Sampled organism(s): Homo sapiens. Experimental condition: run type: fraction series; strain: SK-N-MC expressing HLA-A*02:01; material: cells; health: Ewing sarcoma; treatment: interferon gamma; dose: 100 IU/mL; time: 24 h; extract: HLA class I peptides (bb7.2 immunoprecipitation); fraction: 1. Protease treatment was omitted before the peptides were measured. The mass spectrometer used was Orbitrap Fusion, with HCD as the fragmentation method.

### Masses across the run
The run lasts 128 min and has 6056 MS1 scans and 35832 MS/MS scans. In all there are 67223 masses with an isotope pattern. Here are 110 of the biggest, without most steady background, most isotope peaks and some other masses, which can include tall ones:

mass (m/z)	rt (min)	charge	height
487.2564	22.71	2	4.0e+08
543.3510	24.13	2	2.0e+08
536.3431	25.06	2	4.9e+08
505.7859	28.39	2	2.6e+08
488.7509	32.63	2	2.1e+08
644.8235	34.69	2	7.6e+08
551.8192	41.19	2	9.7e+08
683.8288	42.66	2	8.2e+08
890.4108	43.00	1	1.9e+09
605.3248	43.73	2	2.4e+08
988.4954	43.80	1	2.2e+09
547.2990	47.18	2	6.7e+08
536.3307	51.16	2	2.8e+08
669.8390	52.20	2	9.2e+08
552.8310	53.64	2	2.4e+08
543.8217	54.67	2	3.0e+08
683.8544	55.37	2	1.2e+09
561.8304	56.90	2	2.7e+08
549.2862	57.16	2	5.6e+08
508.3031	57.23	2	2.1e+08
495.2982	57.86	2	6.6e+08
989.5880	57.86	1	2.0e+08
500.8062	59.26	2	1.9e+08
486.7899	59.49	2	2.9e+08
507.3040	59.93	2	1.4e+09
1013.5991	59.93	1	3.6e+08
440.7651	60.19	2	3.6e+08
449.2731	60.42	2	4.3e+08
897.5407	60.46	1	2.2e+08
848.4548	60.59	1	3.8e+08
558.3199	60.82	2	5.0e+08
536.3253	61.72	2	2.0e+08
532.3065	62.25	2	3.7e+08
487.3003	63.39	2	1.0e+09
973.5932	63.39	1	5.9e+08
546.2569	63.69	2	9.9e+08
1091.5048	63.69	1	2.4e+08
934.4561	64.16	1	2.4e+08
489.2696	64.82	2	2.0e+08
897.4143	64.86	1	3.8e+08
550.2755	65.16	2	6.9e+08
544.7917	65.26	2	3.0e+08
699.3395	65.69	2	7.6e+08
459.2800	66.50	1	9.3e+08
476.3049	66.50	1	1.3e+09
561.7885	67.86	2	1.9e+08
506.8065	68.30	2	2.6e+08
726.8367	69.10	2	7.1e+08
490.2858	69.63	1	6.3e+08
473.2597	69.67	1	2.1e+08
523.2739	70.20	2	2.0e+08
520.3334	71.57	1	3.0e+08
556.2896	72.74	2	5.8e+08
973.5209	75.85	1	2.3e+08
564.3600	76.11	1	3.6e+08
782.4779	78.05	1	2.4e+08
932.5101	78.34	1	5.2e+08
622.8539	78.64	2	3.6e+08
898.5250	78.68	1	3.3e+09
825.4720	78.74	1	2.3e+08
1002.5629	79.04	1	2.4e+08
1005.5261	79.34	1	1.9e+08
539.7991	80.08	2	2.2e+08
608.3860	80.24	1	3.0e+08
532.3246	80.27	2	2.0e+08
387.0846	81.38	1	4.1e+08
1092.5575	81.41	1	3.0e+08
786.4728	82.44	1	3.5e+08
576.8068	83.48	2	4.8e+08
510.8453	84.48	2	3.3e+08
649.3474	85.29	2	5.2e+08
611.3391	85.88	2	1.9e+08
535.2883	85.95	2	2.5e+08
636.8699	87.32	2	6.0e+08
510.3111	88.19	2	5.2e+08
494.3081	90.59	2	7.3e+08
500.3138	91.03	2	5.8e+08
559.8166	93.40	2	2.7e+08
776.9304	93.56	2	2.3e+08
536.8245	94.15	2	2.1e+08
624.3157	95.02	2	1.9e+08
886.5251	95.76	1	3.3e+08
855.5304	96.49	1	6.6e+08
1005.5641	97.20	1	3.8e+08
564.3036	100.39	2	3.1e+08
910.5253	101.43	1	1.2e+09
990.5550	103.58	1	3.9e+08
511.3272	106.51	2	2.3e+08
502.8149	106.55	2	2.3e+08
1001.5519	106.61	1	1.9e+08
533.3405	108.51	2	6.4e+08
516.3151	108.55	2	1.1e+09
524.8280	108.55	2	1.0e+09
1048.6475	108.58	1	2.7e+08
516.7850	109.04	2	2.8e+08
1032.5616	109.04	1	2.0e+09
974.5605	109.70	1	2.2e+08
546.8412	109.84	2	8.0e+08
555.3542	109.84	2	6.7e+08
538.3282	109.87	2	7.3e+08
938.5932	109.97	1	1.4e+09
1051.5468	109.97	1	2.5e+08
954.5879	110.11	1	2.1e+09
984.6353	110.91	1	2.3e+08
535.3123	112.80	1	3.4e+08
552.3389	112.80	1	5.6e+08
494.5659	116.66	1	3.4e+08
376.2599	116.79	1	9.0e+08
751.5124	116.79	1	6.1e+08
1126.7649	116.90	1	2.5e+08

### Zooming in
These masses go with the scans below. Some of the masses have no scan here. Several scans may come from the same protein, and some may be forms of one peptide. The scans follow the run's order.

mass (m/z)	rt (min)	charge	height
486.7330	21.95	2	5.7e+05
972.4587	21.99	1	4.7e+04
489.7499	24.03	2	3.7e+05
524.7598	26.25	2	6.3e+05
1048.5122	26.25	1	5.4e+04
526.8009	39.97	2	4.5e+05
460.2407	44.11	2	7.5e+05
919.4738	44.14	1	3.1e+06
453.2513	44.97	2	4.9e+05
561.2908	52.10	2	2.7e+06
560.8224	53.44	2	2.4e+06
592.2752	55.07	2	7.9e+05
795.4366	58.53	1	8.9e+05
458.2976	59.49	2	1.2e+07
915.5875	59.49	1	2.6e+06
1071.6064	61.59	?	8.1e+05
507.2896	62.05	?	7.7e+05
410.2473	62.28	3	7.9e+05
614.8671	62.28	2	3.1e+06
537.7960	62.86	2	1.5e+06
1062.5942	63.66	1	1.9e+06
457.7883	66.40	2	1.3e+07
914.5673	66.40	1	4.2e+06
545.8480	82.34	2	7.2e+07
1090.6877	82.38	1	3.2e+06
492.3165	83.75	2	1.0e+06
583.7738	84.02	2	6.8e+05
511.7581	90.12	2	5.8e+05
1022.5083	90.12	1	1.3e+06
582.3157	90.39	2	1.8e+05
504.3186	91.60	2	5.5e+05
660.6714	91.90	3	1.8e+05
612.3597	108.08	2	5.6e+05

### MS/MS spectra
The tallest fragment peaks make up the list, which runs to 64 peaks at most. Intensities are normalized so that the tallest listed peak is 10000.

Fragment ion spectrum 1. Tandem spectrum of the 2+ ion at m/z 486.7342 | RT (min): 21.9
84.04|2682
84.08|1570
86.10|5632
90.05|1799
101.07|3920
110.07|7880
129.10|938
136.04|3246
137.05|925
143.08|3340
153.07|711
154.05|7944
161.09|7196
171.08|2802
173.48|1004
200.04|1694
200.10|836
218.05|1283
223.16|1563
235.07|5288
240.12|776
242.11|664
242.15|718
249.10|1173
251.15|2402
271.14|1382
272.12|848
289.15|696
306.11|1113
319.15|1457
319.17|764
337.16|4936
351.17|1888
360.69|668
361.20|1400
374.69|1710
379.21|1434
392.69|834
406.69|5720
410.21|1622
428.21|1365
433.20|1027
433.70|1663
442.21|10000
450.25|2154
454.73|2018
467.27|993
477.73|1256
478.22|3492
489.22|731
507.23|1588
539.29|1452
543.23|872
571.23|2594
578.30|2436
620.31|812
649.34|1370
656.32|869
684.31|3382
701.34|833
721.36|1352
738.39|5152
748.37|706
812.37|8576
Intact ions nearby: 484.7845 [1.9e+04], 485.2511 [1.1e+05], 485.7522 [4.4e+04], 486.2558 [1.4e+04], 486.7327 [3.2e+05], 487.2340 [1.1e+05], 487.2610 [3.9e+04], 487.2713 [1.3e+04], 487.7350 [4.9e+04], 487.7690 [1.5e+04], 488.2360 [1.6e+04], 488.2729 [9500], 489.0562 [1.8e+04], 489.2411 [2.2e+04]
Ions assigned: 90.05 -> y1 | 161.09 -> y2 | 289.15 -> y3 | 539.29 -> y5 | 738.39 -> y7 | 235.07 -> b2 | 306.11 -> b3 | 571.23 -> b5 | 684.31 -> b6 | 812.37 -> b7 | 406.69 -> b7^2 | 442.21 -> b8^2 | 143.08 -> y2-H2O | 271.14 -> y3-H2O | 272.12 -> y3-NH3 | 721.36 -> y7-NH3 | 171.08 -> b2-CH4SO | 242.11 -> b3-CH4SO | 507.23 -> b5-CH4SO | 620.31 -> b6-CH4SO | 748.37 -> b7-CH4SO | 433.20 -> b8-H2O^2 | 433.70 -> b8-NH3^2 | 543.23 -> a5 | 656.32 -> a6 | 454.73 -> p-CH4SO^2 | 477.73 -> p-H2O^2 | 478.22 -> p-NH3^2 | 200.10 -> int AQ | 223.16 -> int HL-CO | 242.15 -> int LQ | 251.15 -> int HL | 337.16 -> int AQH | 379.21 -> int QHL | 450.25 -> int AQHL | 84.04 -> immonium Q-NH3 | 86.10 -> immonium L/I | 101.07 -> immonium Q | 110.07 -> immonium H
Putative peptide: SM[Oxidation]AQHLQAA (99%)
Source protein: Nuclear pore complex protein Nup205 (NUP205, Q92621)

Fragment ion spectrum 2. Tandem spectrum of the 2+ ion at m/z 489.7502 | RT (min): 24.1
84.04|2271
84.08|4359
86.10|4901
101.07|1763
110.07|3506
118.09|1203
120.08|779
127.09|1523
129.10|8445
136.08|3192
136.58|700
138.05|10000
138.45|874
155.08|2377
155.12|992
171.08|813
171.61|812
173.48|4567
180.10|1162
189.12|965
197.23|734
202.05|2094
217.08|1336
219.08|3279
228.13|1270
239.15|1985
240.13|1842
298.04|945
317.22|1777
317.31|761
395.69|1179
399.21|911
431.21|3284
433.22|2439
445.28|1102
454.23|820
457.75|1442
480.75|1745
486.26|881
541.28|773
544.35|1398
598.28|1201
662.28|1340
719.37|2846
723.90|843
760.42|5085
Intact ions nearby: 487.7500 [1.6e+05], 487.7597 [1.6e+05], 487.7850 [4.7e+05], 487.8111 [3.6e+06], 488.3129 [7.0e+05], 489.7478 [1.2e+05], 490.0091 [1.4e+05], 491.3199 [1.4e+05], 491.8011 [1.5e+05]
Ions assigned: 118.09 -> y1 | 189.12 -> y2 | 317.22 -> y3 | 445.28 -> y4 | 544.35 -> y5 | 760.42 -> y7 | 454.23 -> y8^2 | 219.08 -> b2 | 662.28 -> b6 | 395.69 -> b7^2 | 431.21 -> b8^2 | 155.08 -> b2-CH4SO | 457.75 -> p-CH4SO^2 | 480.75 -> p-H2O^2 | 84.04 -> immonium E-H2O | 84.08 -> immonium K-NH3 | 101.07 -> immonium Q
Putative peptide: AM[Oxidation]SEVQKAV (99%)
Source protein: Protein CBFA2T2 (CBFA2T2, O43439)

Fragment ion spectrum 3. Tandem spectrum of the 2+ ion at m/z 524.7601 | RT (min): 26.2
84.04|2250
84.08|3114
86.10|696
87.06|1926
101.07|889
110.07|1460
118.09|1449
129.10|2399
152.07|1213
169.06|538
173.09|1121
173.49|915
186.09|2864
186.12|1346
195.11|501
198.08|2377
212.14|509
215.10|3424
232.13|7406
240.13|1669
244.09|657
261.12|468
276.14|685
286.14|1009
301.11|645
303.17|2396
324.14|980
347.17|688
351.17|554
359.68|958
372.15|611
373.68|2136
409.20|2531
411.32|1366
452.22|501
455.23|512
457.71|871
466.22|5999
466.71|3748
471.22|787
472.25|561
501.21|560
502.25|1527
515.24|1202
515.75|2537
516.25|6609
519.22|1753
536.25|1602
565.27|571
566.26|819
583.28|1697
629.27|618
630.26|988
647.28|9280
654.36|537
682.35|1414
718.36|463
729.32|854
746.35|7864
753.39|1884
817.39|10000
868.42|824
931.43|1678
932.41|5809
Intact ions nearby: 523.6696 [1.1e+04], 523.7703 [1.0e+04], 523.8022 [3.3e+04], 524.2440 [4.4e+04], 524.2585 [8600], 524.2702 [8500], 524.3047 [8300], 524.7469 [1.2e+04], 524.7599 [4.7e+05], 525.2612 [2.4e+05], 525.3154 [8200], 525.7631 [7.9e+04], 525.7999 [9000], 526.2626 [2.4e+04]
Ions assigned: 118.09 -> y1 | 232.13 -> y2 | 303.17 -> y3 | 276.14 -> b2 | 347.17 -> b3 | 519.22 -> b5 | 647.28 -> b6 | 324.14 -> b6^2 | 746.35 -> b7 | 373.68 -> b7^2 | 817.39 -> b8 | 409.20 -> b8^2 | 931.43 -> b9 | 466.22 -> b9^2 | 215.10 -> y2-NH3 | 286.14 -> y3-NH3 | 212.14 -> b2-CH4SO | 455.23 -> b5-CH4SO | 501.21 -> b5-H2O | 583.28 -> b6-CH4SO | 629.27 -> b6-H2O | 630.26 -> b6-NH3 | 682.35 -> b7-CH4SO | 729.32 -> b7-NH3 | 753.39 -> b8-CH4SO | 457.71 -> b9-NH3^2 | 718.36 -> a7 | 515.75 -> p-H2O^2 | 516.25 -> p-NH3^2 | 186.09 -> int AN | 244.09 -> int DQ | 301.11 -> int GDQ | 372.15 -> int AGDQ | 84.04 -> immonium Q-NH3 | 84.08 -> immonium K-NH3 | 87.06 -> immonium N | 101.07 -> immonium Q
Putative peptide: KM[Oxidation]AGDQVANV (99%)
Source protein: Serine/threonine-protein phosphatase 2A 65 kDa regulatory subunit A beta isoform (PPP2R1B, P30154)

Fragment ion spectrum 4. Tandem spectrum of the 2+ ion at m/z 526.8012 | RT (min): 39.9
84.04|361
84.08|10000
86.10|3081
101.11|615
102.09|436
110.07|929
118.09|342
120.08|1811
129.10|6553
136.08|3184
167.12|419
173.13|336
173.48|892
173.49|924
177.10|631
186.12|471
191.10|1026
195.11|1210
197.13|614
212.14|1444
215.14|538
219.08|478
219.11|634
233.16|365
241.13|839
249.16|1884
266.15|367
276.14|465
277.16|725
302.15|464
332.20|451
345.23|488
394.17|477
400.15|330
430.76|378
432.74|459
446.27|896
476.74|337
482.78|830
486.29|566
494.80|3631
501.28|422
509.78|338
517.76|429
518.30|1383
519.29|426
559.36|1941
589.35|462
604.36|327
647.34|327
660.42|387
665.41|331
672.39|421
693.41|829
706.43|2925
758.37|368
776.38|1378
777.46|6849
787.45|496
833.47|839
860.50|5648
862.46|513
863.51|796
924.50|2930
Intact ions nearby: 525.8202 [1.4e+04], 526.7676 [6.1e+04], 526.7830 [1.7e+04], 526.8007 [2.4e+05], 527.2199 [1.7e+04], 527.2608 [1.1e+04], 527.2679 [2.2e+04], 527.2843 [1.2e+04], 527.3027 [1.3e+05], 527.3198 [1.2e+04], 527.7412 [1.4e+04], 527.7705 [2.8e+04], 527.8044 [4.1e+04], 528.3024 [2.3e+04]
Ions assigned: 345.23 -> y3 | 446.27 -> y4 | 559.36 -> y5 | 706.43 -> y6 | 777.46 -> y7 | 924.50 -> y8 | 276.14 -> b2 | 432.74 -> b7^2 | 860.50 -> y8-CH4SO | 212.14 -> b2-CH4SO | 101.11 -> a1 | 494.80 -> p-CH4SO^2 | 332.20 -> int AFL | 84.08 -> immonium K-NH3 | 86.10 -> immonium L/I | 120.08 -> immonium F
Putative peptide: KM[Oxidation]AFLTRVA (99%)
Source protein: Nuclear pore complex protein Nup205 (NUP205, Q92621)

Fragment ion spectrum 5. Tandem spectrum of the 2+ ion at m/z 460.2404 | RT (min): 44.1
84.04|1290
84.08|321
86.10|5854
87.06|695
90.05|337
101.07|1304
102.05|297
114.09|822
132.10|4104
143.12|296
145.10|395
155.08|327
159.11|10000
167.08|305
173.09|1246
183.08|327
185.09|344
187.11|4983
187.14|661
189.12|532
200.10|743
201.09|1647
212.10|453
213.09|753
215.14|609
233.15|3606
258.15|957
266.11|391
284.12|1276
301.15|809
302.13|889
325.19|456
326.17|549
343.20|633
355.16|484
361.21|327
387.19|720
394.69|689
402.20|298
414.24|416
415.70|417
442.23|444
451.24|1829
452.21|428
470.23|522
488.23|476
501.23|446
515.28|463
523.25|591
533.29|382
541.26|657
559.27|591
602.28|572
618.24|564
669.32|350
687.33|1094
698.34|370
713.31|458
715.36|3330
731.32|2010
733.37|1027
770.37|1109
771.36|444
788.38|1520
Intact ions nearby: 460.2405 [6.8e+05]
Ions assigned: 132.10 -> y1 | 233.15 -> y2 | 361.21 -> y3 | 533.29 -> y5 | 733.37 -> y7 | 187.11 -> b2 | 258.15 -> b3 | 387.19 -> b4 | 488.23 -> b5 | 559.27 -> b6 | 687.33 -> b7 | 788.38 -> b8 | 114.09 -> y1-H2O | 215.14 -> y2-H2O | 343.20 -> y3-H2O | 414.24 -> y4-H2O | 515.28 -> y5-H2O | 715.36 -> y7-H2O | 470.23 -> b5-H2O | 541.26 -> b6-H2O | 669.32 -> b7-H2O | 770.37 -> b8-H2O | 159.11 -> a2 | 451.24 -> p-H2O^2 | 145.10 -> int TA-CO | 155.08 -> int TA-H2O | 173.09 -> int TA | 183.08 -> int AE-H2O | 200.10 -> int AQ | 201.09 -> int AE | 284.12 -> int AET-H2O | 301.15 -> int TAQ | 302.13 -> int AET | 402.20 -> int TAQT | 84.04 -> immonium E-H2O | 86.10 -> immonium L/I | 101.07 -> immonium Q | 102.05 -> immonium E
Putative peptide: SVAETAQTI (99%)
Source protein: Synapse-associated protein 1 (SYAP1, Q96A49)

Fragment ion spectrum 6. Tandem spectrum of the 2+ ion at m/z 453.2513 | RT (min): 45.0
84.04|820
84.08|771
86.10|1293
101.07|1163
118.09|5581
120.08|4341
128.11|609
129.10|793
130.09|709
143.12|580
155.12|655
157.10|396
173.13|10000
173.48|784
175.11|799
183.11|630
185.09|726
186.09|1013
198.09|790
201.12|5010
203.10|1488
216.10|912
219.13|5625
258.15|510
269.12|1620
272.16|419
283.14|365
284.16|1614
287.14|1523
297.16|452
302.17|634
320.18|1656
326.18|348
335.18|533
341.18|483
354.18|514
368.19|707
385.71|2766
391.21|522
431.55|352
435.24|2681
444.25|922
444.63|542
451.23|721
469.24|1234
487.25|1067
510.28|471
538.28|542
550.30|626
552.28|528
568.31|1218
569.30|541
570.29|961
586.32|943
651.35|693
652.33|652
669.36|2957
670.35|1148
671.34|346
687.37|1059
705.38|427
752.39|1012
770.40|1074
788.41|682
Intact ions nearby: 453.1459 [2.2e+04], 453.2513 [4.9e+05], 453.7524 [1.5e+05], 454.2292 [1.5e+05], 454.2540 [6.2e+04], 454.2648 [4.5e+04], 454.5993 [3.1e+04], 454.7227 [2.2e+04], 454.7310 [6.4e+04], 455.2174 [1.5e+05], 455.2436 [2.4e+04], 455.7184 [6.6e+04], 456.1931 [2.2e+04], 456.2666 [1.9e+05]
Ions assigned: 118.09 -> y1 | 219.13 -> y2 | 320.18 -> y3 | 705.38 -> y7 | 201.12 -> b2 | 272.16 -> b3 | 487.25 -> b5 | 586.32 -> b6 | 687.37 -> b7 | 788.41 -> b8 | 302.17 -> y3-H2O | 183.11 -> b2-H2O | 368.19 -> b4-H2O | 469.24 -> b5-H2O | 568.31 -> b6-H2O | 569.30 -> b6-NH3 | 669.36 -> b7-H2O | 770.40 -> b8-H2O | 173.13 -> a2 | 444.25 -> p-H2O^2 | 175.11 -> int TT-CO | 185.09 -> int TT-H2O | 186.09 -> int AN | 198.09 -> int NT-H2O | 203.10 -> int TT | 216.10 -> int NT | 269.12 -> int ANT-H2O | 287.14 -> int ANT
Putative peptide: TVANTVTTV (80%); alternatively NATTVVTTV (15%)
More than one peptide fits the precursor and some of the fragments.
Source protein: Helicase SRCAP (SRCAP, Q6ZRS2), if the peptide is right

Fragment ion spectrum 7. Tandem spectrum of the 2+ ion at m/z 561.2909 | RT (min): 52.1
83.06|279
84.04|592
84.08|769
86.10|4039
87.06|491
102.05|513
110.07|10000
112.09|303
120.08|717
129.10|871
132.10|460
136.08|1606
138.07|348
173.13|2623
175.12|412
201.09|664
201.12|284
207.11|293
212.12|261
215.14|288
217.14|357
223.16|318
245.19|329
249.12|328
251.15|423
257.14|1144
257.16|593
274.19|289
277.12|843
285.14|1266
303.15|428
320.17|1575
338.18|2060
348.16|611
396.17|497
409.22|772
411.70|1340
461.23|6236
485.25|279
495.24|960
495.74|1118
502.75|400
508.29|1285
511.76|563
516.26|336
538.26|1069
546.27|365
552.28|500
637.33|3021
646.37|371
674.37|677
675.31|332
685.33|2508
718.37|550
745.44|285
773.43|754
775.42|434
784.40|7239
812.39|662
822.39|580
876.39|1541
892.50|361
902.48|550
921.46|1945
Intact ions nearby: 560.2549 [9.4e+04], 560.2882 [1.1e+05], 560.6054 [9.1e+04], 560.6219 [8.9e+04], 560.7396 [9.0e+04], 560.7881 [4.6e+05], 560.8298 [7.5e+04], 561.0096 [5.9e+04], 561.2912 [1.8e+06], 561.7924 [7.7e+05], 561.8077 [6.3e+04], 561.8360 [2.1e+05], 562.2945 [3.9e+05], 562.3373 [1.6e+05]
Ions assigned: 274.19 -> y2 | 508.29 -> y4 | 637.33 -> y5 | 784.40 -> y6 | 921.46 -> y7 | 461.23 -> y7^2 | 201.12 -> b2 | 338.18 -> b3 | 485.25 -> b4 | 685.33 -> b6 | 502.75 -> b8^2 | 257.16 -> y2-NH3 | 320.17 -> b3-H2O | 173.13 -> a2 | 552.28 -> p-H2O^2 | 201.09 -> int EA | 223.16 -> int IH-CO | 249.12 -> int FE-CO | 251.15 -> int IH | 257.14 -> int HF-CO | 277.12 -> int FE | 285.14 -> int HF | 348.16 -> int FEA | 84.04 -> immonium E-H2O | 86.10 -> immonium L/I | 102.05 -> immonium E | 110.07 -> immonium H | 112.09 -> immonium R-NH3 | 120.08 -> immonium F | 136.08 -> immonium Y
Putative peptide: SIHFEAYRV (99%)
Source protein: Septin-9 (SEPTIN9, Q9UHD8)

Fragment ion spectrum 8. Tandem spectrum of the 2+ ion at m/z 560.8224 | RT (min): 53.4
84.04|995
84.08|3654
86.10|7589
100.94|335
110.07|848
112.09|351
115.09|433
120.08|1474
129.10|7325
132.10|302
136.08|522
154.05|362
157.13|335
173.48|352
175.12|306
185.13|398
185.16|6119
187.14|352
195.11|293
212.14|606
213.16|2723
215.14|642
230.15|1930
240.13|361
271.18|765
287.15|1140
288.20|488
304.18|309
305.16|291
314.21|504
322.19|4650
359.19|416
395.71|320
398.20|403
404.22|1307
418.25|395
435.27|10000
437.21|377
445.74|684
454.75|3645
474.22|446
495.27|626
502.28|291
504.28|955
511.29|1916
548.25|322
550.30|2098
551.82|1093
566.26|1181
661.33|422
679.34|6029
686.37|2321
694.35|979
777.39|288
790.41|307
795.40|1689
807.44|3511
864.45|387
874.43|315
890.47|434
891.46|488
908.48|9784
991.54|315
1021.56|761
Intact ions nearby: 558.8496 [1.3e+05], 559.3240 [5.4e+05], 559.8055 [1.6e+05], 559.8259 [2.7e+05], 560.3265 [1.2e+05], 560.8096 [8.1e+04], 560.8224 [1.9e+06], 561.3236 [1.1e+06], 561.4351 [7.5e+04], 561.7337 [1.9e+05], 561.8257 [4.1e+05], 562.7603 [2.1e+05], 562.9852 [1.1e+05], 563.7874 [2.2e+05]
Ions assigned: 132.10 -> y1 | 288.20 -> y2 | 435.27 -> y3 | 550.30 -> y4 | 679.34 -> y5 | 807.44 -> y6 | 404.22 -> y6^2 | 908.48 -> y7 | 454.75 -> y7^2 | 1021.56 -> y8 | 511.29 -> y8^2 | 213.16 -> b2 | 314.21 -> b3 | 686.37 -> b6 | 495.27 -> b8^2 | 271.18 -> y2-NH3 | 418.25 -> y3-NH3 | 661.33 -> y5-H2O | 790.41 -> y6-NH3 | 395.71 -> y6-NH3^2 | 890.47 -> y7-H2O | 891.46 -> y7-NH3 | 445.74 -> y7-H2O^2 | 502.28 -> y8-H2O^2 | 185.16 -> a2 | 551.82 -> p-H2O^2 | 187.14 -> int LT-CO | 212.14 -> int TK-H2O | 215.14 -> int LT | 230.15 -> int TK | 304.18 -> int FR | 359.19 -> int TKE | 474.22 -> int TKED | 548.25 -> int EDFR | 84.04 -> immonium E-H2O | 84.08 -> immonium K-NH3 | 86.10 -> immonium L/I | 112.09 -> immonium R-NH3 | 120.08 -> immonium F
Putative peptide: VLTKEDFRL (99%)
Source protein: Rab3 GTPase-activating protein catalytic subunit (RAB3GAP1, Q15042)

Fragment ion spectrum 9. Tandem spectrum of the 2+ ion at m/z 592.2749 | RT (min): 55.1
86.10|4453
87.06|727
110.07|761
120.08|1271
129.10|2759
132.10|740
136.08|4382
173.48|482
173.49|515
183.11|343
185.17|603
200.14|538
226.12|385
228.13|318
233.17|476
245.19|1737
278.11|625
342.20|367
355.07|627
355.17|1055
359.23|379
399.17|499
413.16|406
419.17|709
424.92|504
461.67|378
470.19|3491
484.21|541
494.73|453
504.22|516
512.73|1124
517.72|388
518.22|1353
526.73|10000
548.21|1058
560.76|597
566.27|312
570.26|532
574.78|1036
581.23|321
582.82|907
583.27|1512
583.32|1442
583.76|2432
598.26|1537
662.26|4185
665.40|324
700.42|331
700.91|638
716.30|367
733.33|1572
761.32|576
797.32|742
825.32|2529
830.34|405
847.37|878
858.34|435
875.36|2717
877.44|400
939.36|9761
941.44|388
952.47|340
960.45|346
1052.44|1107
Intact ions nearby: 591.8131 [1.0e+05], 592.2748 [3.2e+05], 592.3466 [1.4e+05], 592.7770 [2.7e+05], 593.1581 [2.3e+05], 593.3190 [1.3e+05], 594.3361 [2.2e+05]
Ions assigned: 132.10 -> y1 | 245.19 -> y2 | 359.23 -> y3 | 419.17 -> b3 | 548.21 -> b4 | 662.26 -> b5 | 825.32 -> b6 | 413.16 -> b6^2 | 939.36 -> b7 | 470.19 -> b7^2 | 1052.44 -> b8 | 526.73 -> b8^2 | 342.20 -> y3-NH3 | 355.17 -> b3-CH4SO | 484.21 -> b4-CH4SO | 598.26 -> b5-CH4SO | 761.32 -> b6-CH4SO | 875.36 -> b7-CH4SO | 461.67 -> b7-NH3^2 | 517.72 -> b8-H2O^2 | 518.22 -> b8-NH3^2 | 797.32 -> a6 | 583.27 -> p-H2O^2 | 583.76 -> p-NH3^2 | 200.14 -> int NL-CO | 228.13 -> int NL | 278.11 -> int NY | 86.10 -> immonium L/I | 87.06 -> immonium N | 136.08 -> immonium Y
Putative peptide: RM[Oxidation]DENYNLL (99%)
Source protein: Coiled-coil domain-containing protein 3 (CCDC3, Q9BQI4)

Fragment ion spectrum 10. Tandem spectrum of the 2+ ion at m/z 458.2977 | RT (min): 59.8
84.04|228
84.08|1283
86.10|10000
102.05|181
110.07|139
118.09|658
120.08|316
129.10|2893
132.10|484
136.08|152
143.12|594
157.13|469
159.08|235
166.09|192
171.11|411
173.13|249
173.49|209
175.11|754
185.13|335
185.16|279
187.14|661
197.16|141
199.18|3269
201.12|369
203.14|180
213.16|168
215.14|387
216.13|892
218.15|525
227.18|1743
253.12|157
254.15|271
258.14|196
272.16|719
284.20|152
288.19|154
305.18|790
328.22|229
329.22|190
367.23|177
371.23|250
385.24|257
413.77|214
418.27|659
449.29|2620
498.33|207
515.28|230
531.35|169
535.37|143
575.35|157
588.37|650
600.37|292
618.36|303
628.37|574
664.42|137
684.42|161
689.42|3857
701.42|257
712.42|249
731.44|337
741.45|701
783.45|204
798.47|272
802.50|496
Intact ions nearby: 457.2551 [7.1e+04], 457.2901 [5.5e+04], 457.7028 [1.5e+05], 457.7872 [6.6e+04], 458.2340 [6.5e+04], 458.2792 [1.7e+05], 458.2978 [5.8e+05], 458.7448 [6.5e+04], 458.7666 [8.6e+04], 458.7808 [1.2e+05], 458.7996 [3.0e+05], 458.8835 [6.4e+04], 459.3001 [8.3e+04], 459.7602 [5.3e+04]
Ions assigned: 218.15 -> y2 | 305.18 -> y3 | 418.27 -> y4 | 531.35 -> y5 | 588.37 -> y6 | 689.42 -> y7 | 802.50 -> y8 | 227.18 -> b2 | 328.22 -> b3 | 385.24 -> b4 | 498.33 -> b5 | 413.77 -> b8^2 | 201.12 -> y2-NH3 | 367.23 -> b4-H2O | 199.18 -> a2 | 449.29 -> p-H2O^2 | 143.12 -> int GI-CO | 159.08 -> int TG | 171.11 -> int GI | 187.14 -> int LT-CO | 215.14 -> int LT | 216.13 -> int SK | 254.15 -> int LTG-H2O | 272.16 -> int LTG | 284.20 -> int GII | 329.22 -> int ISK | 371.23 -> int GIIS | 84.08 -> immonium K-NH3 | 86.10 -> immonium L/I
Putative peptide: LLTGIISKA (99%)
Source protein: Nuclear pore complex protein Nup205 (NUP205, Q92621)

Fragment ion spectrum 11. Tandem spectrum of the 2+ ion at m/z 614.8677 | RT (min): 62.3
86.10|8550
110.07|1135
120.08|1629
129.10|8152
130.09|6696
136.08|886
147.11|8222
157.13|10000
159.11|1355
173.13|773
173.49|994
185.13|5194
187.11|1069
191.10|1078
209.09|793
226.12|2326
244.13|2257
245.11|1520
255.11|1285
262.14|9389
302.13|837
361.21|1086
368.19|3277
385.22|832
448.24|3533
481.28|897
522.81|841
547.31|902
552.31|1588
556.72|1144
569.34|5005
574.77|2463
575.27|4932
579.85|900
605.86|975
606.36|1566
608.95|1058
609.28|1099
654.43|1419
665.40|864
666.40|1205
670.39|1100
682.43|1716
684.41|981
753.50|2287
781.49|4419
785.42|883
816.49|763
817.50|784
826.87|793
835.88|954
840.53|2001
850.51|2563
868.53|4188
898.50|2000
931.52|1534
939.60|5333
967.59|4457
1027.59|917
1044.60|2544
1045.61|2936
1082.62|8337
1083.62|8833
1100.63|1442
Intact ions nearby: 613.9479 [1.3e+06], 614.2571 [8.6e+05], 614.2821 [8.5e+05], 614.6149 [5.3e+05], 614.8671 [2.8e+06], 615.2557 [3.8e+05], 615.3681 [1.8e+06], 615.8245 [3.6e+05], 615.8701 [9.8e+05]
Ions assigned: 147.11 -> y1 | 262.14 -> y2 | 361.21 -> y3 | 448.24 -> y4 | 547.31 -> y5 | 816.49 -> y7 | 931.52 -> y8 | 1044.60 -> y9 | 522.81 -> y9^2 | 185.13 -> b2 | 569.34 -> b5 | 682.43 -> b6 | 781.49 -> b7 | 868.53 -> b8 | 967.59 -> b9 | 1082.62 -> b10 | 129.10 -> y1-H2O | 130.09 -> y1-NH3 | 244.13 -> y2-H2O | 245.11 -> y2-NH3 | 552.31 -> b5-NH3 | 665.40 -> b6-NH3 | 850.51 -> b8-H2O | 157.13 -> a2 | 654.43 -> a6 | 753.50 -> a7 | 840.53 -> a8 | 939.60 -> a9 | 605.86 -> p-H2O^2 | 159.11 -> int VS-CO | 187.11 -> int VS | 302.13 -> int SVD | 385.22 -> int LDR | 86.10 -> immonium L/I | 817.50 -> y7+i | 1045.61 -> y9+i | 1083.62 -> b10+i
Putative peptide: ALLDRIVSVDK (99%)
Source protein: Nuclear pore complex protein Nup205 (NUP205, Q92621)

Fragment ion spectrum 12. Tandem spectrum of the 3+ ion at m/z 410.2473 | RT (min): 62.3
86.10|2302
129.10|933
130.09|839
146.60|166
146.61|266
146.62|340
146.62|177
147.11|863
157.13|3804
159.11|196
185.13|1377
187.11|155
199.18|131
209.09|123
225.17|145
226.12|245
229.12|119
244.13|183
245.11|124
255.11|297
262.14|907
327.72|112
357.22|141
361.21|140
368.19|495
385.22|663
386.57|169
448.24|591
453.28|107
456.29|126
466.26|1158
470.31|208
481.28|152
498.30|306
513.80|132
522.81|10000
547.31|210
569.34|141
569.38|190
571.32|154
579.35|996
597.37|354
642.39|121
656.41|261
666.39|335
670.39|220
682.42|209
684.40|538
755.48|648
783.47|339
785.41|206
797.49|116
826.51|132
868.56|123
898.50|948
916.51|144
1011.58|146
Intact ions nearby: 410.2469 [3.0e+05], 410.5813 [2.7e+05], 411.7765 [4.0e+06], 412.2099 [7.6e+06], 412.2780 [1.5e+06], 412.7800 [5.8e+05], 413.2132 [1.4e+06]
The same neutral mass as scan 11, in a different charge state and at about the same time. The peaks in common include that scan's b5, b6, y1, y2, y3, y4, y5 and y9^2.
Ions assigned: 147.11 -> y1 | 262.14 -> y2 | 361.21 -> y3 | 448.24 -> y4 | 547.31 -> y5 | 466.26 -> y8^2 | 522.81 -> y9^2 | 579.35 -> y10^2 | 386.57 -> y10^3 | 185.13 -> b2 | 569.34 -> b5 | 682.42 -> b6 | 129.10 -> y1-H2O | 130.09 -> y1-NH3 | 244.13 -> y2-H2O | 245.11 -> y2-NH3 | 513.80 -> y9-H2O^2 | 157.13 -> a2 | 159.11 -> int VS-CO | 187.11 -> int VS | 229.12 -> int LD | 385.22 -> int LDR | 456.29 -> int RIVS | 498.30 -> int LLDR | 86.10 -> immonium L/I
Putative peptide: ALLDRIVSVDK (99%)
Source protein: Nuclear pore complex protein Nup205 (NUP205, Q92621)

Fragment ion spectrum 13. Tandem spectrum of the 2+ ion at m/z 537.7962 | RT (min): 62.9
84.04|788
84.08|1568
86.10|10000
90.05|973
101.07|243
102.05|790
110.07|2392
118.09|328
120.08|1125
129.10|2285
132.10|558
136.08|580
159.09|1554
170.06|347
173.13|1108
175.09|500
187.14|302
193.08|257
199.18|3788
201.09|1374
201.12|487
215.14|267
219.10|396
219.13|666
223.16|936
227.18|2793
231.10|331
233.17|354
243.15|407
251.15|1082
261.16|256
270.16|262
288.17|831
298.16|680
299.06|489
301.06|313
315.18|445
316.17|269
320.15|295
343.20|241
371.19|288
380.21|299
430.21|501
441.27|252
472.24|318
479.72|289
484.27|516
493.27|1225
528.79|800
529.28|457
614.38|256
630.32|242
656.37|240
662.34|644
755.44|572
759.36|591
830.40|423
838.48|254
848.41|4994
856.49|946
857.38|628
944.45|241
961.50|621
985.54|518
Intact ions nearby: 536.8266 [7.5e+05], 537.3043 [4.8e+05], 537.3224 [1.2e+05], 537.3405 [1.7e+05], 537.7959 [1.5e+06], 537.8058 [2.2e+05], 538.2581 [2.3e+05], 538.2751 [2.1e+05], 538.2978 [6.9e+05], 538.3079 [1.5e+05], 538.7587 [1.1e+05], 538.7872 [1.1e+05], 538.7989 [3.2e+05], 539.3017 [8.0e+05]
Ions assigned: 90.05 -> y1 | 219.10 -> y2 | 320.15 -> y3 | 662.34 -> y6 | 848.41 -> y7 | 961.50 -> y8 | 227.18 -> b2 | 656.37 -> b5 | 755.44 -> b6 | 856.49 -> b7 | 985.54 -> b8 | 493.27 -> b8^2 | 201.09 -> y2-H2O | 830.40 -> y7-H2O | 838.48 -> b7-H2O | 484.27 -> b8-H2O^2 | 199.18 -> a2 | 528.79 -> p-H2O^2 | 529.28 -> p-NH3^2 | 173.13 -> int VT-CO | 201.12 -> int VT | 231.10 -> int TE | 315.18 -> int WK | 343.20 -> int KDV | 430.21 -> int WKD | 84.04 -> immonium E-H2O | 84.08 -> immonium K-NH3 | 86.10 -> immonium L/I | 102.05 -> immonium E | 159.09 -> immonium W
Putative peptide: ILWKDVTEA (99%)
Source protein: Transducin beta-like protein 3 (TBL3, Q12788)

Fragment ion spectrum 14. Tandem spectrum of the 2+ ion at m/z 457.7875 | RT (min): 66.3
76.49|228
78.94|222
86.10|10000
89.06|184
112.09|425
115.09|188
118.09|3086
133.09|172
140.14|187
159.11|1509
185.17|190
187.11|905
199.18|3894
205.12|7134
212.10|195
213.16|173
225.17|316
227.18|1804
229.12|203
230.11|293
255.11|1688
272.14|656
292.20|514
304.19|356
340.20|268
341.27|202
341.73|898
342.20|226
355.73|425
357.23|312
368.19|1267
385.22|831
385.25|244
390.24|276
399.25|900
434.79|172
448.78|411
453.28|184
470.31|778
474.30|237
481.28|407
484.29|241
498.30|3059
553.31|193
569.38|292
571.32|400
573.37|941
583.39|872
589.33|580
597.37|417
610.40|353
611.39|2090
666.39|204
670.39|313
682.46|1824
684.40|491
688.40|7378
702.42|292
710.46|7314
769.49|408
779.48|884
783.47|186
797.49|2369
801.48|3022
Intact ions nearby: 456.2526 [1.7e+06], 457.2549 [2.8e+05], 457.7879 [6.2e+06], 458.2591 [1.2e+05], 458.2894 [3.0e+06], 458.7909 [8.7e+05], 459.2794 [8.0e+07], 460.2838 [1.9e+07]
Ions assigned: 118.09 -> y1 | 205.12 -> y2 | 304.19 -> y3 | 573.37 -> y5 | 688.40 -> y6 | 801.48 -> y7 | 227.18 -> b2 | 342.20 -> b3 | 498.30 -> b4 | 611.39 -> b5 | 710.46 -> b6 | 355.73 -> b6^2 | 797.49 -> b7 | 399.25 -> b7^2 | 187.11 -> y2-H2O | 670.39 -> y6-H2O | 783.47 -> y7-H2O | 481.28 -> b4-NH3 | 779.48 -> b7-H2O | 390.24 -> b7-H2O^2 | 199.18 -> a2 | 470.31 -> a4 | 583.39 -> a5 | 682.46 -> a6 | 769.49 -> a7 | 448.78 -> p-H2O^2 | 185.17 -> int IV-CO | 213.16 -> int IV | 229.12 -> int LD | 272.14 -> int DR | 385.22 -> int LDR | 484.29 -> int DRIV | 86.10 -> immonium L/I | 112.09 -> immonium R-NH3
Putative peptide: LLDRIVSV (99%)
Source protein: Nuclear pore complex protein Nup205 (NUP205, Q92621)

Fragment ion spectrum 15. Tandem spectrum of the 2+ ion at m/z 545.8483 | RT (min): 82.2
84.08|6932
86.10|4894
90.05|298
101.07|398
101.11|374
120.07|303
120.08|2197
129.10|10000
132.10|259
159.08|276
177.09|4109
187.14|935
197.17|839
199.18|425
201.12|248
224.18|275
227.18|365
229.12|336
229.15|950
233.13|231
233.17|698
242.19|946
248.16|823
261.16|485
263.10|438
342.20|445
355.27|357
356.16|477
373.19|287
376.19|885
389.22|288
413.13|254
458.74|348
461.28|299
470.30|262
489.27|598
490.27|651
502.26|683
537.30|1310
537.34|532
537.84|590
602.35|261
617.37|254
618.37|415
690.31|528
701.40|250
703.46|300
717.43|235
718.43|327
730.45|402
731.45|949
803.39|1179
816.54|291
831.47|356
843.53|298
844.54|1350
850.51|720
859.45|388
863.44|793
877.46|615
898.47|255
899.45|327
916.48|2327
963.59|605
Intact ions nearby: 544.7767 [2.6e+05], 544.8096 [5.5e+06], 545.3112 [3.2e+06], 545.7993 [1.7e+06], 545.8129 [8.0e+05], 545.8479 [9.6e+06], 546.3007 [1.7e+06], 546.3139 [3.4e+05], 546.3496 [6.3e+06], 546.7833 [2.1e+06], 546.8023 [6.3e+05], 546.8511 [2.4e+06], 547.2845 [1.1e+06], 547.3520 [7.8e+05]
Ions assigned: 120.07 -> y1 | 248.16 -> y2 | 242.19 -> b2 | 355.27 -> b3 | 470.30 -> b4 | 617.37 -> b5 | 730.45 -> b6 | 843.53 -> b7 | 229.15 -> y4-NH3^2 | 224.18 -> b2-H2O | 101.11 -> a1 | 342.20 -> int LLD | 376.19 -> int LDF | 489.27 -> int LLDF | 84.08 -> immonium K-NH3 | 86.10 -> immonium L/I | 120.08 -> immonium F
Putative peptide: KLLDFILKT (99%)
Source protein: Nuclear pore complex protein Nup205 (NUP205, Q92621)
Likely also present: FLQEGDLISA (2+, m/z 546.78): 90.05 -> y1 | 177.09 -> y2 | 261.16 -> b2 | 389.22 -> b3 | 690.31 -> b6 | 803.39 -> b7 | 916.48 -> b8

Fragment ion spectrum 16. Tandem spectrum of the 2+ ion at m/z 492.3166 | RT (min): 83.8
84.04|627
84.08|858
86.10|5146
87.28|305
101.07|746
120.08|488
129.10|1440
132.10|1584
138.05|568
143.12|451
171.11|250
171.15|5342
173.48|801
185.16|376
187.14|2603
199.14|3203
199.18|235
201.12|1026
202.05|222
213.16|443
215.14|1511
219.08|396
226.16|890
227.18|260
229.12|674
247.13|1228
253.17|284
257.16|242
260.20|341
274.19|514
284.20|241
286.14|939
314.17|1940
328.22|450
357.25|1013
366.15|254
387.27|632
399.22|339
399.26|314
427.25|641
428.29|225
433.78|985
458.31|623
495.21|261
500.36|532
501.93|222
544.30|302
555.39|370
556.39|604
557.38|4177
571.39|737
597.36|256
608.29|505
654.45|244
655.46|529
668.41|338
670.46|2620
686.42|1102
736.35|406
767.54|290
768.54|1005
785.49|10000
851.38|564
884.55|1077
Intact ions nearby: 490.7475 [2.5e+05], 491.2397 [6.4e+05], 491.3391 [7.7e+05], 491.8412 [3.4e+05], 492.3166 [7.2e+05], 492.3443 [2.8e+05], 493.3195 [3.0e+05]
Ions assigned: 274.19 -> y2 | 387.27 -> y3 | 500.36 -> y4 | 557.38 -> y5 | 670.46 -> y6 | 785.49 -> y7 | 884.55 -> y8 | 199.14 -> b2 | 314.17 -> b3 | 427.25 -> b4 | 597.36 -> b6 | 433.78 -> b8^2 | 257.16 -> y2-NH3 | 171.15 -> a2 | 399.26 -> a4 | 143.12 -> int LG-CO | 171.11 -> int LG | 199.18 -> int LI-CO | 201.12 -> int DL-CO | 227.18 -> int LI | 229.12 -> int DL | 284.20 -> int LGL | 286.14 -> int DLG | 399.22 -> int DLGL | 86.10 -> immonium L/I
Putative peptide: VVDLGLIRV (99%)
Source protein: Intermembrane lipid transfer protein VPS13C (VPS13C, Q709C8)
Likely also present: TLLVVVPKL (2+, m/z 491.34): 132.10 -> y1 | 215.14 -> b2 | 260.20 -> y2 | 328.22 -> b3 | 357.25 -> y3 | 555.39 -> y5 | 654.45 -> y6 | 767.54 -> y7

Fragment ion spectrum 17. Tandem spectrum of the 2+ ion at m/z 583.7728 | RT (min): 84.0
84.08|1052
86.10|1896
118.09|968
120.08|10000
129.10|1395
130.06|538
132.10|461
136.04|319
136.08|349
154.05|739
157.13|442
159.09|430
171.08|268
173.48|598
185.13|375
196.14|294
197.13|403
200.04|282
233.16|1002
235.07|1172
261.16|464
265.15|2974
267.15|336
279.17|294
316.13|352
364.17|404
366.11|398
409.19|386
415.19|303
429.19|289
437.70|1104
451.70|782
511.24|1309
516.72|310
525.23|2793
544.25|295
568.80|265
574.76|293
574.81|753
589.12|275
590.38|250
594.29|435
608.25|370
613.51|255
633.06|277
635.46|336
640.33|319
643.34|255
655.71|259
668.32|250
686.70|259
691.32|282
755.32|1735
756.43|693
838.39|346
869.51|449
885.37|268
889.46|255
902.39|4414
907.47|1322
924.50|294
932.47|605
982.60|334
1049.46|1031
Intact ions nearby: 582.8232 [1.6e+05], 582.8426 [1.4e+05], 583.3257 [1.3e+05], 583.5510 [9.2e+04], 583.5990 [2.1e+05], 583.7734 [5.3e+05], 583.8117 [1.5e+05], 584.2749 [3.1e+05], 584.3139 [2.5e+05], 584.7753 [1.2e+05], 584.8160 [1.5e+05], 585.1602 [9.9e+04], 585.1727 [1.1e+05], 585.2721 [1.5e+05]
Ions assigned: 118.09 -> y1 | 265.15 -> y2 | 932.47 -> y7 | 235.07 -> b2 | 366.11 -> b3 | 608.25 -> b5 | 755.32 -> b6 | 902.39 -> b7 | 451.70 -> b7^2 | 1049.46 -> b8 | 525.23 -> b8^2 | 171.08 -> b2-CH4SO | 544.25 -> b5-CH4SO | 691.32 -> b6-CH4SO | 838.39 -> b7-CH4SO | 885.37 -> b7-NH3 | 516.72 -> b8-NH3^2 | 574.76 -> p-H2O^2 | 409.19 -> int NFF | 84.08 -> immonium K-NH3 | 120.08 -> immonium F
Putative peptide: SM[Oxidation]MKNFFFV (99%)
Source protein: Antizyme inhibitor 1 (AZIN1, O14977)

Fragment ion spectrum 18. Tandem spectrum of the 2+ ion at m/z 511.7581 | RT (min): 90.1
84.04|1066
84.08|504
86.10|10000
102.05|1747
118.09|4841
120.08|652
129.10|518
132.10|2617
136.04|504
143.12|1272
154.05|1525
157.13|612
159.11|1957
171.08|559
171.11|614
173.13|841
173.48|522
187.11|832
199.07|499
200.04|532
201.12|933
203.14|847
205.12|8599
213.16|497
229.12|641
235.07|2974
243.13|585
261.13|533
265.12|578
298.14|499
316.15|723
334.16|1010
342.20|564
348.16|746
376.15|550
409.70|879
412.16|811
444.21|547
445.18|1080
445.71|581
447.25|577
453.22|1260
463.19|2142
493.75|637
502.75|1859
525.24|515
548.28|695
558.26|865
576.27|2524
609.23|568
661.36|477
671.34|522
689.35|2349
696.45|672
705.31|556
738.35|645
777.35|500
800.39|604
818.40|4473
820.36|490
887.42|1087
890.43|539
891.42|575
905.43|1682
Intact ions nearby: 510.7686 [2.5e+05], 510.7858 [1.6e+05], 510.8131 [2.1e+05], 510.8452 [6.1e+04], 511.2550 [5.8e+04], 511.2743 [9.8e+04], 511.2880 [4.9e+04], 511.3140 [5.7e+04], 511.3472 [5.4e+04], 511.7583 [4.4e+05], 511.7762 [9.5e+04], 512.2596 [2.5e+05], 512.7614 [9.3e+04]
Ions assigned: 118.09 -> y1 | 205.12 -> y2 | 334.16 -> y3 | 447.25 -> y4 | 235.07 -> b2 | 348.16 -> b3 | 463.19 -> b4 | 576.27 -> b5 | 689.35 -> b6 | 818.40 -> b7 | 905.43 -> b8 | 187.11 -> y2-H2O | 316.15 -> y3-H2O | 171.08 -> b2-CH4SO | 445.18 -> b4-H2O | 558.26 -> b5-H2O | 671.34 -> b6-H2O | 800.39 -> b7-H2O | 887.42 -> b8-H2O | 548.28 -> a5 | 661.36 -> a6 | 502.75 -> p-H2O^2 | 201.12 -> int ID-CO | 229.12 -> int ID | 243.13 -> int LE | 261.13 -> int M[Oxidation]I | 342.20 -> int IDL | 376.15 -> int M[Oxidation]ID | 84.04 -> immonium E-H2O | 86.10 -> immonium L/I | 102.05 -> immonium E
Putative peptide: SM[Oxidation]IDLLESV (99%)
Source protein: Intermembrane lipid transfer protein VPS13C (VPS13C, Q709C8)

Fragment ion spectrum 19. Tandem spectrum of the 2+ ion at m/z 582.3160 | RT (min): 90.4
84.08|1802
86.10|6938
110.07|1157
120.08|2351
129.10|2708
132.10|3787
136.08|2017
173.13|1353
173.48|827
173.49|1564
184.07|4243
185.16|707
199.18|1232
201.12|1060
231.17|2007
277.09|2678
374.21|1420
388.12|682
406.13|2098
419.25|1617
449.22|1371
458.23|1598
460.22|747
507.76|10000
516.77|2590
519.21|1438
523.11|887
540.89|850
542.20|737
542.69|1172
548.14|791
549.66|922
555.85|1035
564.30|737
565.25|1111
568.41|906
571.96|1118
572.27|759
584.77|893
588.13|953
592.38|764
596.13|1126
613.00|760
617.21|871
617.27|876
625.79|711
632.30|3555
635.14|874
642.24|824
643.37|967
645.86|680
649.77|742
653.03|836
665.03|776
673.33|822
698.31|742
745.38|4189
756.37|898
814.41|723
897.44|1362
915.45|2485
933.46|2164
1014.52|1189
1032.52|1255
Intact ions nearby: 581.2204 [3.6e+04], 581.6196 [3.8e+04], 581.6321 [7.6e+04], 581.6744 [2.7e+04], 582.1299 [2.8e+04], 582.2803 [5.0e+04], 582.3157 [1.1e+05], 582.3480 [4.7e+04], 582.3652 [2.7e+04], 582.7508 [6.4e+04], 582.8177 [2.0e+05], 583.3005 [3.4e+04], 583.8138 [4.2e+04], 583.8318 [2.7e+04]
Ions assigned: 132.10 -> y1 | 231.17 -> y2 | 419.25 -> y4 | 374.21 -> b3 | 632.30 -> b5 | 745.38 -> b6 | 933.46 -> b8 | 1032.52 -> b9 | 643.37 -> y6-H2O | 814.41 -> b7-H2O | 915.45 -> b8-H2O | 1014.52 -> b9-H2O | 199.18 -> a2 | 388.12 -> int M[Oxidation]EE-H2O | 406.13 -> int M[Oxidation]EE | 519.21 -> int LM[Oxidation]EE | 86.10 -> immonium L/I
Putative peptide: LLM[Oxidation]EEISTVL (95%)
Source protein: Nuclear pore complex protein Nup205 (NUP205, Q92621)

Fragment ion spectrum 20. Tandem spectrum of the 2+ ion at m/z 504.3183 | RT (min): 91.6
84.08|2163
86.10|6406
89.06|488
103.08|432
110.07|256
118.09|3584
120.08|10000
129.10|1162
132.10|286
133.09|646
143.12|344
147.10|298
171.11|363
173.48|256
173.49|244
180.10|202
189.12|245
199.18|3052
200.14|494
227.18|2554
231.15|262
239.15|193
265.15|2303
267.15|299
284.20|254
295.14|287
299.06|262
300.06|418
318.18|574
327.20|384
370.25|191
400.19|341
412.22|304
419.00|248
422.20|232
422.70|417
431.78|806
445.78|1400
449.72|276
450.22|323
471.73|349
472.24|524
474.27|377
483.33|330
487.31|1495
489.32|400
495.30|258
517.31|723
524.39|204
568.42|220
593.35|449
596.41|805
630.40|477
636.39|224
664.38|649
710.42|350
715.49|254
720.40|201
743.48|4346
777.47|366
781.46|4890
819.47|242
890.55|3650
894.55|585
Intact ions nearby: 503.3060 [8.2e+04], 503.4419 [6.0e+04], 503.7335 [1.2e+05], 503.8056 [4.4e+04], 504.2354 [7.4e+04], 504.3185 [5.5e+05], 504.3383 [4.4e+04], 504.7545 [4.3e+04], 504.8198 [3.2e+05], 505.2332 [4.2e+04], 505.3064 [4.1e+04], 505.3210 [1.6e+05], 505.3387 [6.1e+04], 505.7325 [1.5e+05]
Ions assigned: 118.09 -> y1 | 265.15 -> y2 | 412.22 -> y3 | 710.42 -> y6 | 781.46 -> y7 | 894.55 -> y8 | 227.18 -> b2 | 483.33 -> b5 | 596.41 -> b6 | 743.48 -> b7 | 890.55 -> b8 | 445.78 -> b8^2 | 199.18 -> a2 | 568.42 -> a6 | 715.49 -> a7 | 143.12 -> int GL-CO | 171.11 -> int GL | 200.14 -> int AK | 267.15 -> int FF-CO | 295.14 -> int FF | 318.18 -> int GLF | 370.25 -> int LAKG | 84.08 -> immonium K-NH3 | 86.10 -> immonium L/I | 120.08 -> immonium F
Putative peptide: LLAKGLFFV (99%)
Source protein: Proline-rich protein 5-like (PRR5L, Q6MZQ0)

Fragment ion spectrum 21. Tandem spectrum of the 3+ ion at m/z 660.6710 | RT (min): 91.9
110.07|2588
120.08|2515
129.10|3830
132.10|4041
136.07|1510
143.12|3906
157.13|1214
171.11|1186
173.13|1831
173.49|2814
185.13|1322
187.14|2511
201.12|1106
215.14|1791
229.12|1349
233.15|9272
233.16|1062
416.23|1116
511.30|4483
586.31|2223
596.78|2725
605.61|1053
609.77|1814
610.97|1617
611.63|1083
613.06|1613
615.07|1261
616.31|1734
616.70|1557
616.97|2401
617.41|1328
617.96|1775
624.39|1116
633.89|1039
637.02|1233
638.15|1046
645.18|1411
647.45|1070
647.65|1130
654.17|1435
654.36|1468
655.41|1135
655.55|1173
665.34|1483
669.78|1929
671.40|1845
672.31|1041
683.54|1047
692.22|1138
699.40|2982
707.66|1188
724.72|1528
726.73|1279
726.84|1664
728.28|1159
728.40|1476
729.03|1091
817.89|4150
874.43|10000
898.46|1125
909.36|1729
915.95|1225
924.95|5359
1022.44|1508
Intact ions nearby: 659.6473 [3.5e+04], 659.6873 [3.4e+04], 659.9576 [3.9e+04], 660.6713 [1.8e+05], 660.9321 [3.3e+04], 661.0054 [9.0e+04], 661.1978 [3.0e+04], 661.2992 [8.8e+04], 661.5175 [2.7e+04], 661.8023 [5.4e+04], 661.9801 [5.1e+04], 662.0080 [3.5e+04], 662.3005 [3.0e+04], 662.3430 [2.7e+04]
Ions assigned: -
Putative peptide: no reliable match

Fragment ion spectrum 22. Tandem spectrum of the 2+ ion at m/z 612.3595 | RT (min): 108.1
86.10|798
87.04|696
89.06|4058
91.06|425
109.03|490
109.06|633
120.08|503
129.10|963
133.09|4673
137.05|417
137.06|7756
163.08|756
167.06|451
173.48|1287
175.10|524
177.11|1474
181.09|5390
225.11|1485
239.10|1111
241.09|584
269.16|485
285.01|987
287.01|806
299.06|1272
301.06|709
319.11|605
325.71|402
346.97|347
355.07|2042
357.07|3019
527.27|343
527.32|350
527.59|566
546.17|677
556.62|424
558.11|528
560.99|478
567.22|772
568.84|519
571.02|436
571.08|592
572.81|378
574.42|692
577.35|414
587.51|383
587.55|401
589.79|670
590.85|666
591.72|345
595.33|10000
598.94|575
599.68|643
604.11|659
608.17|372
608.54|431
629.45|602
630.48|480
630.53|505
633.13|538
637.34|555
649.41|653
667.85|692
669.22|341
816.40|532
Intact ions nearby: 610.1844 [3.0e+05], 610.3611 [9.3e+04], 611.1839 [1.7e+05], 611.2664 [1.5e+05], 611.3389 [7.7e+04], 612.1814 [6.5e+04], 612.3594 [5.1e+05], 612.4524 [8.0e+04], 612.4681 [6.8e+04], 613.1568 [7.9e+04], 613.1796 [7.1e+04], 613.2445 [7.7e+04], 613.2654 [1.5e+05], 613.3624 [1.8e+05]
Ions assigned: -
Putative peptide: none found

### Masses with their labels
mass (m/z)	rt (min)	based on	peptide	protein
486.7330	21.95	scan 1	SM[Oxidation]AQHLQAA	NUP205
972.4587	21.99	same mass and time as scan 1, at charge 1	SM[Oxidation]AQHLQAA	NUP205
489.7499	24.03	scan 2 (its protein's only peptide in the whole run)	AM[Oxidation]SEVQKAV	CBFA2T2 (rests on one peptide)
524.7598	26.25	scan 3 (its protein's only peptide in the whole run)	KM[Oxidation]AGDQVANV	PPP2R1B (rests on one peptide)
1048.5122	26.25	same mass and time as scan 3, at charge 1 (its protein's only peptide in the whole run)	KM[Oxidation]AGDQVANV	PPP2R1B (rests on one peptide)
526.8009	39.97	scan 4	KM[Oxidation]AFLTRVA	NUP205
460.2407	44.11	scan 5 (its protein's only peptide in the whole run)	SVAETAQTI	SYAP1 (rests on one peptide)
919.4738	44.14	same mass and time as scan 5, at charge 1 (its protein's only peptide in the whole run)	SVAETAQTI	SYAP1 (rests on one peptide)
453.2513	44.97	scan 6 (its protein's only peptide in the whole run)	TVANTVTTV (uncertain)	SRCAP, if the peptide is right (rests on one peptide)
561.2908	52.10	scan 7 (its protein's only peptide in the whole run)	SIHFEAYRV	SEPTIN9 (rests on one peptide)
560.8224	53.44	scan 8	VLTKEDFRL	RAB3GAP1
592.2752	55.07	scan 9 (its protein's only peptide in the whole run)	RM[Oxidation]DENYNLL	CCDC3 (rests on one peptide)
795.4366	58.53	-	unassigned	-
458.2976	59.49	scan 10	LLTGIISKA	NUP205
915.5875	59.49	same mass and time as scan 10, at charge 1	LLTGIISKA	NUP205
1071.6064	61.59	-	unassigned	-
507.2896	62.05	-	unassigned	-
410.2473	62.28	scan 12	ALLDRIVSVDK	NUP205
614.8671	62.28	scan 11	ALLDRIVSVDK	NUP205
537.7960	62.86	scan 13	ILWKDVTEA	TBL3
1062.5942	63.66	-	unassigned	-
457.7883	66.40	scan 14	LLDRIVSV	NUP205
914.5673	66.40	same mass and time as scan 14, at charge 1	LLDRIVSV	NUP205
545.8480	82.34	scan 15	KLLDFILKT	NUP205
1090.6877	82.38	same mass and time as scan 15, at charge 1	KLLDFILKT	NUP205
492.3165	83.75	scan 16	VVDLGLIRV	VPS13C
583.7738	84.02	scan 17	SM[Oxidation]MKNFFFV	AZIN1
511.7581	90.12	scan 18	SM[Oxidation]IDLLESV	VPS13C
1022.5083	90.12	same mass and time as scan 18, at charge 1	SM[Oxidation]IDLLESV	VPS13C
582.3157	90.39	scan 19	LLM[Oxidation]EEISTVL	NUP205
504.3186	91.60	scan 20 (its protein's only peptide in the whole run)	LLAKGLFFV	PRR5L (rests on one peptide)
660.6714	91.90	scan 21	unassigned	-
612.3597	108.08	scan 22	unassigned	-

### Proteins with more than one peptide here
- Scans 1, 4, 10, 11, 12, 14, 15 and 19: 7 peptides of Nuclear pore complex protein Nup205 (NUP205, Q92621). These scans cover residues 1254-1263, 1402-1410, 1498-1508, 1556-1564, 1634-1642 and 1675-1683 of its 2012 residues.
- Scans 16 and 18: 2 peptides of Intermembrane lipid transfer protein VPS13C (VPS13C, Q709C8). These scans cover residues 340-348 and 1263-1271 of its 3753 residues.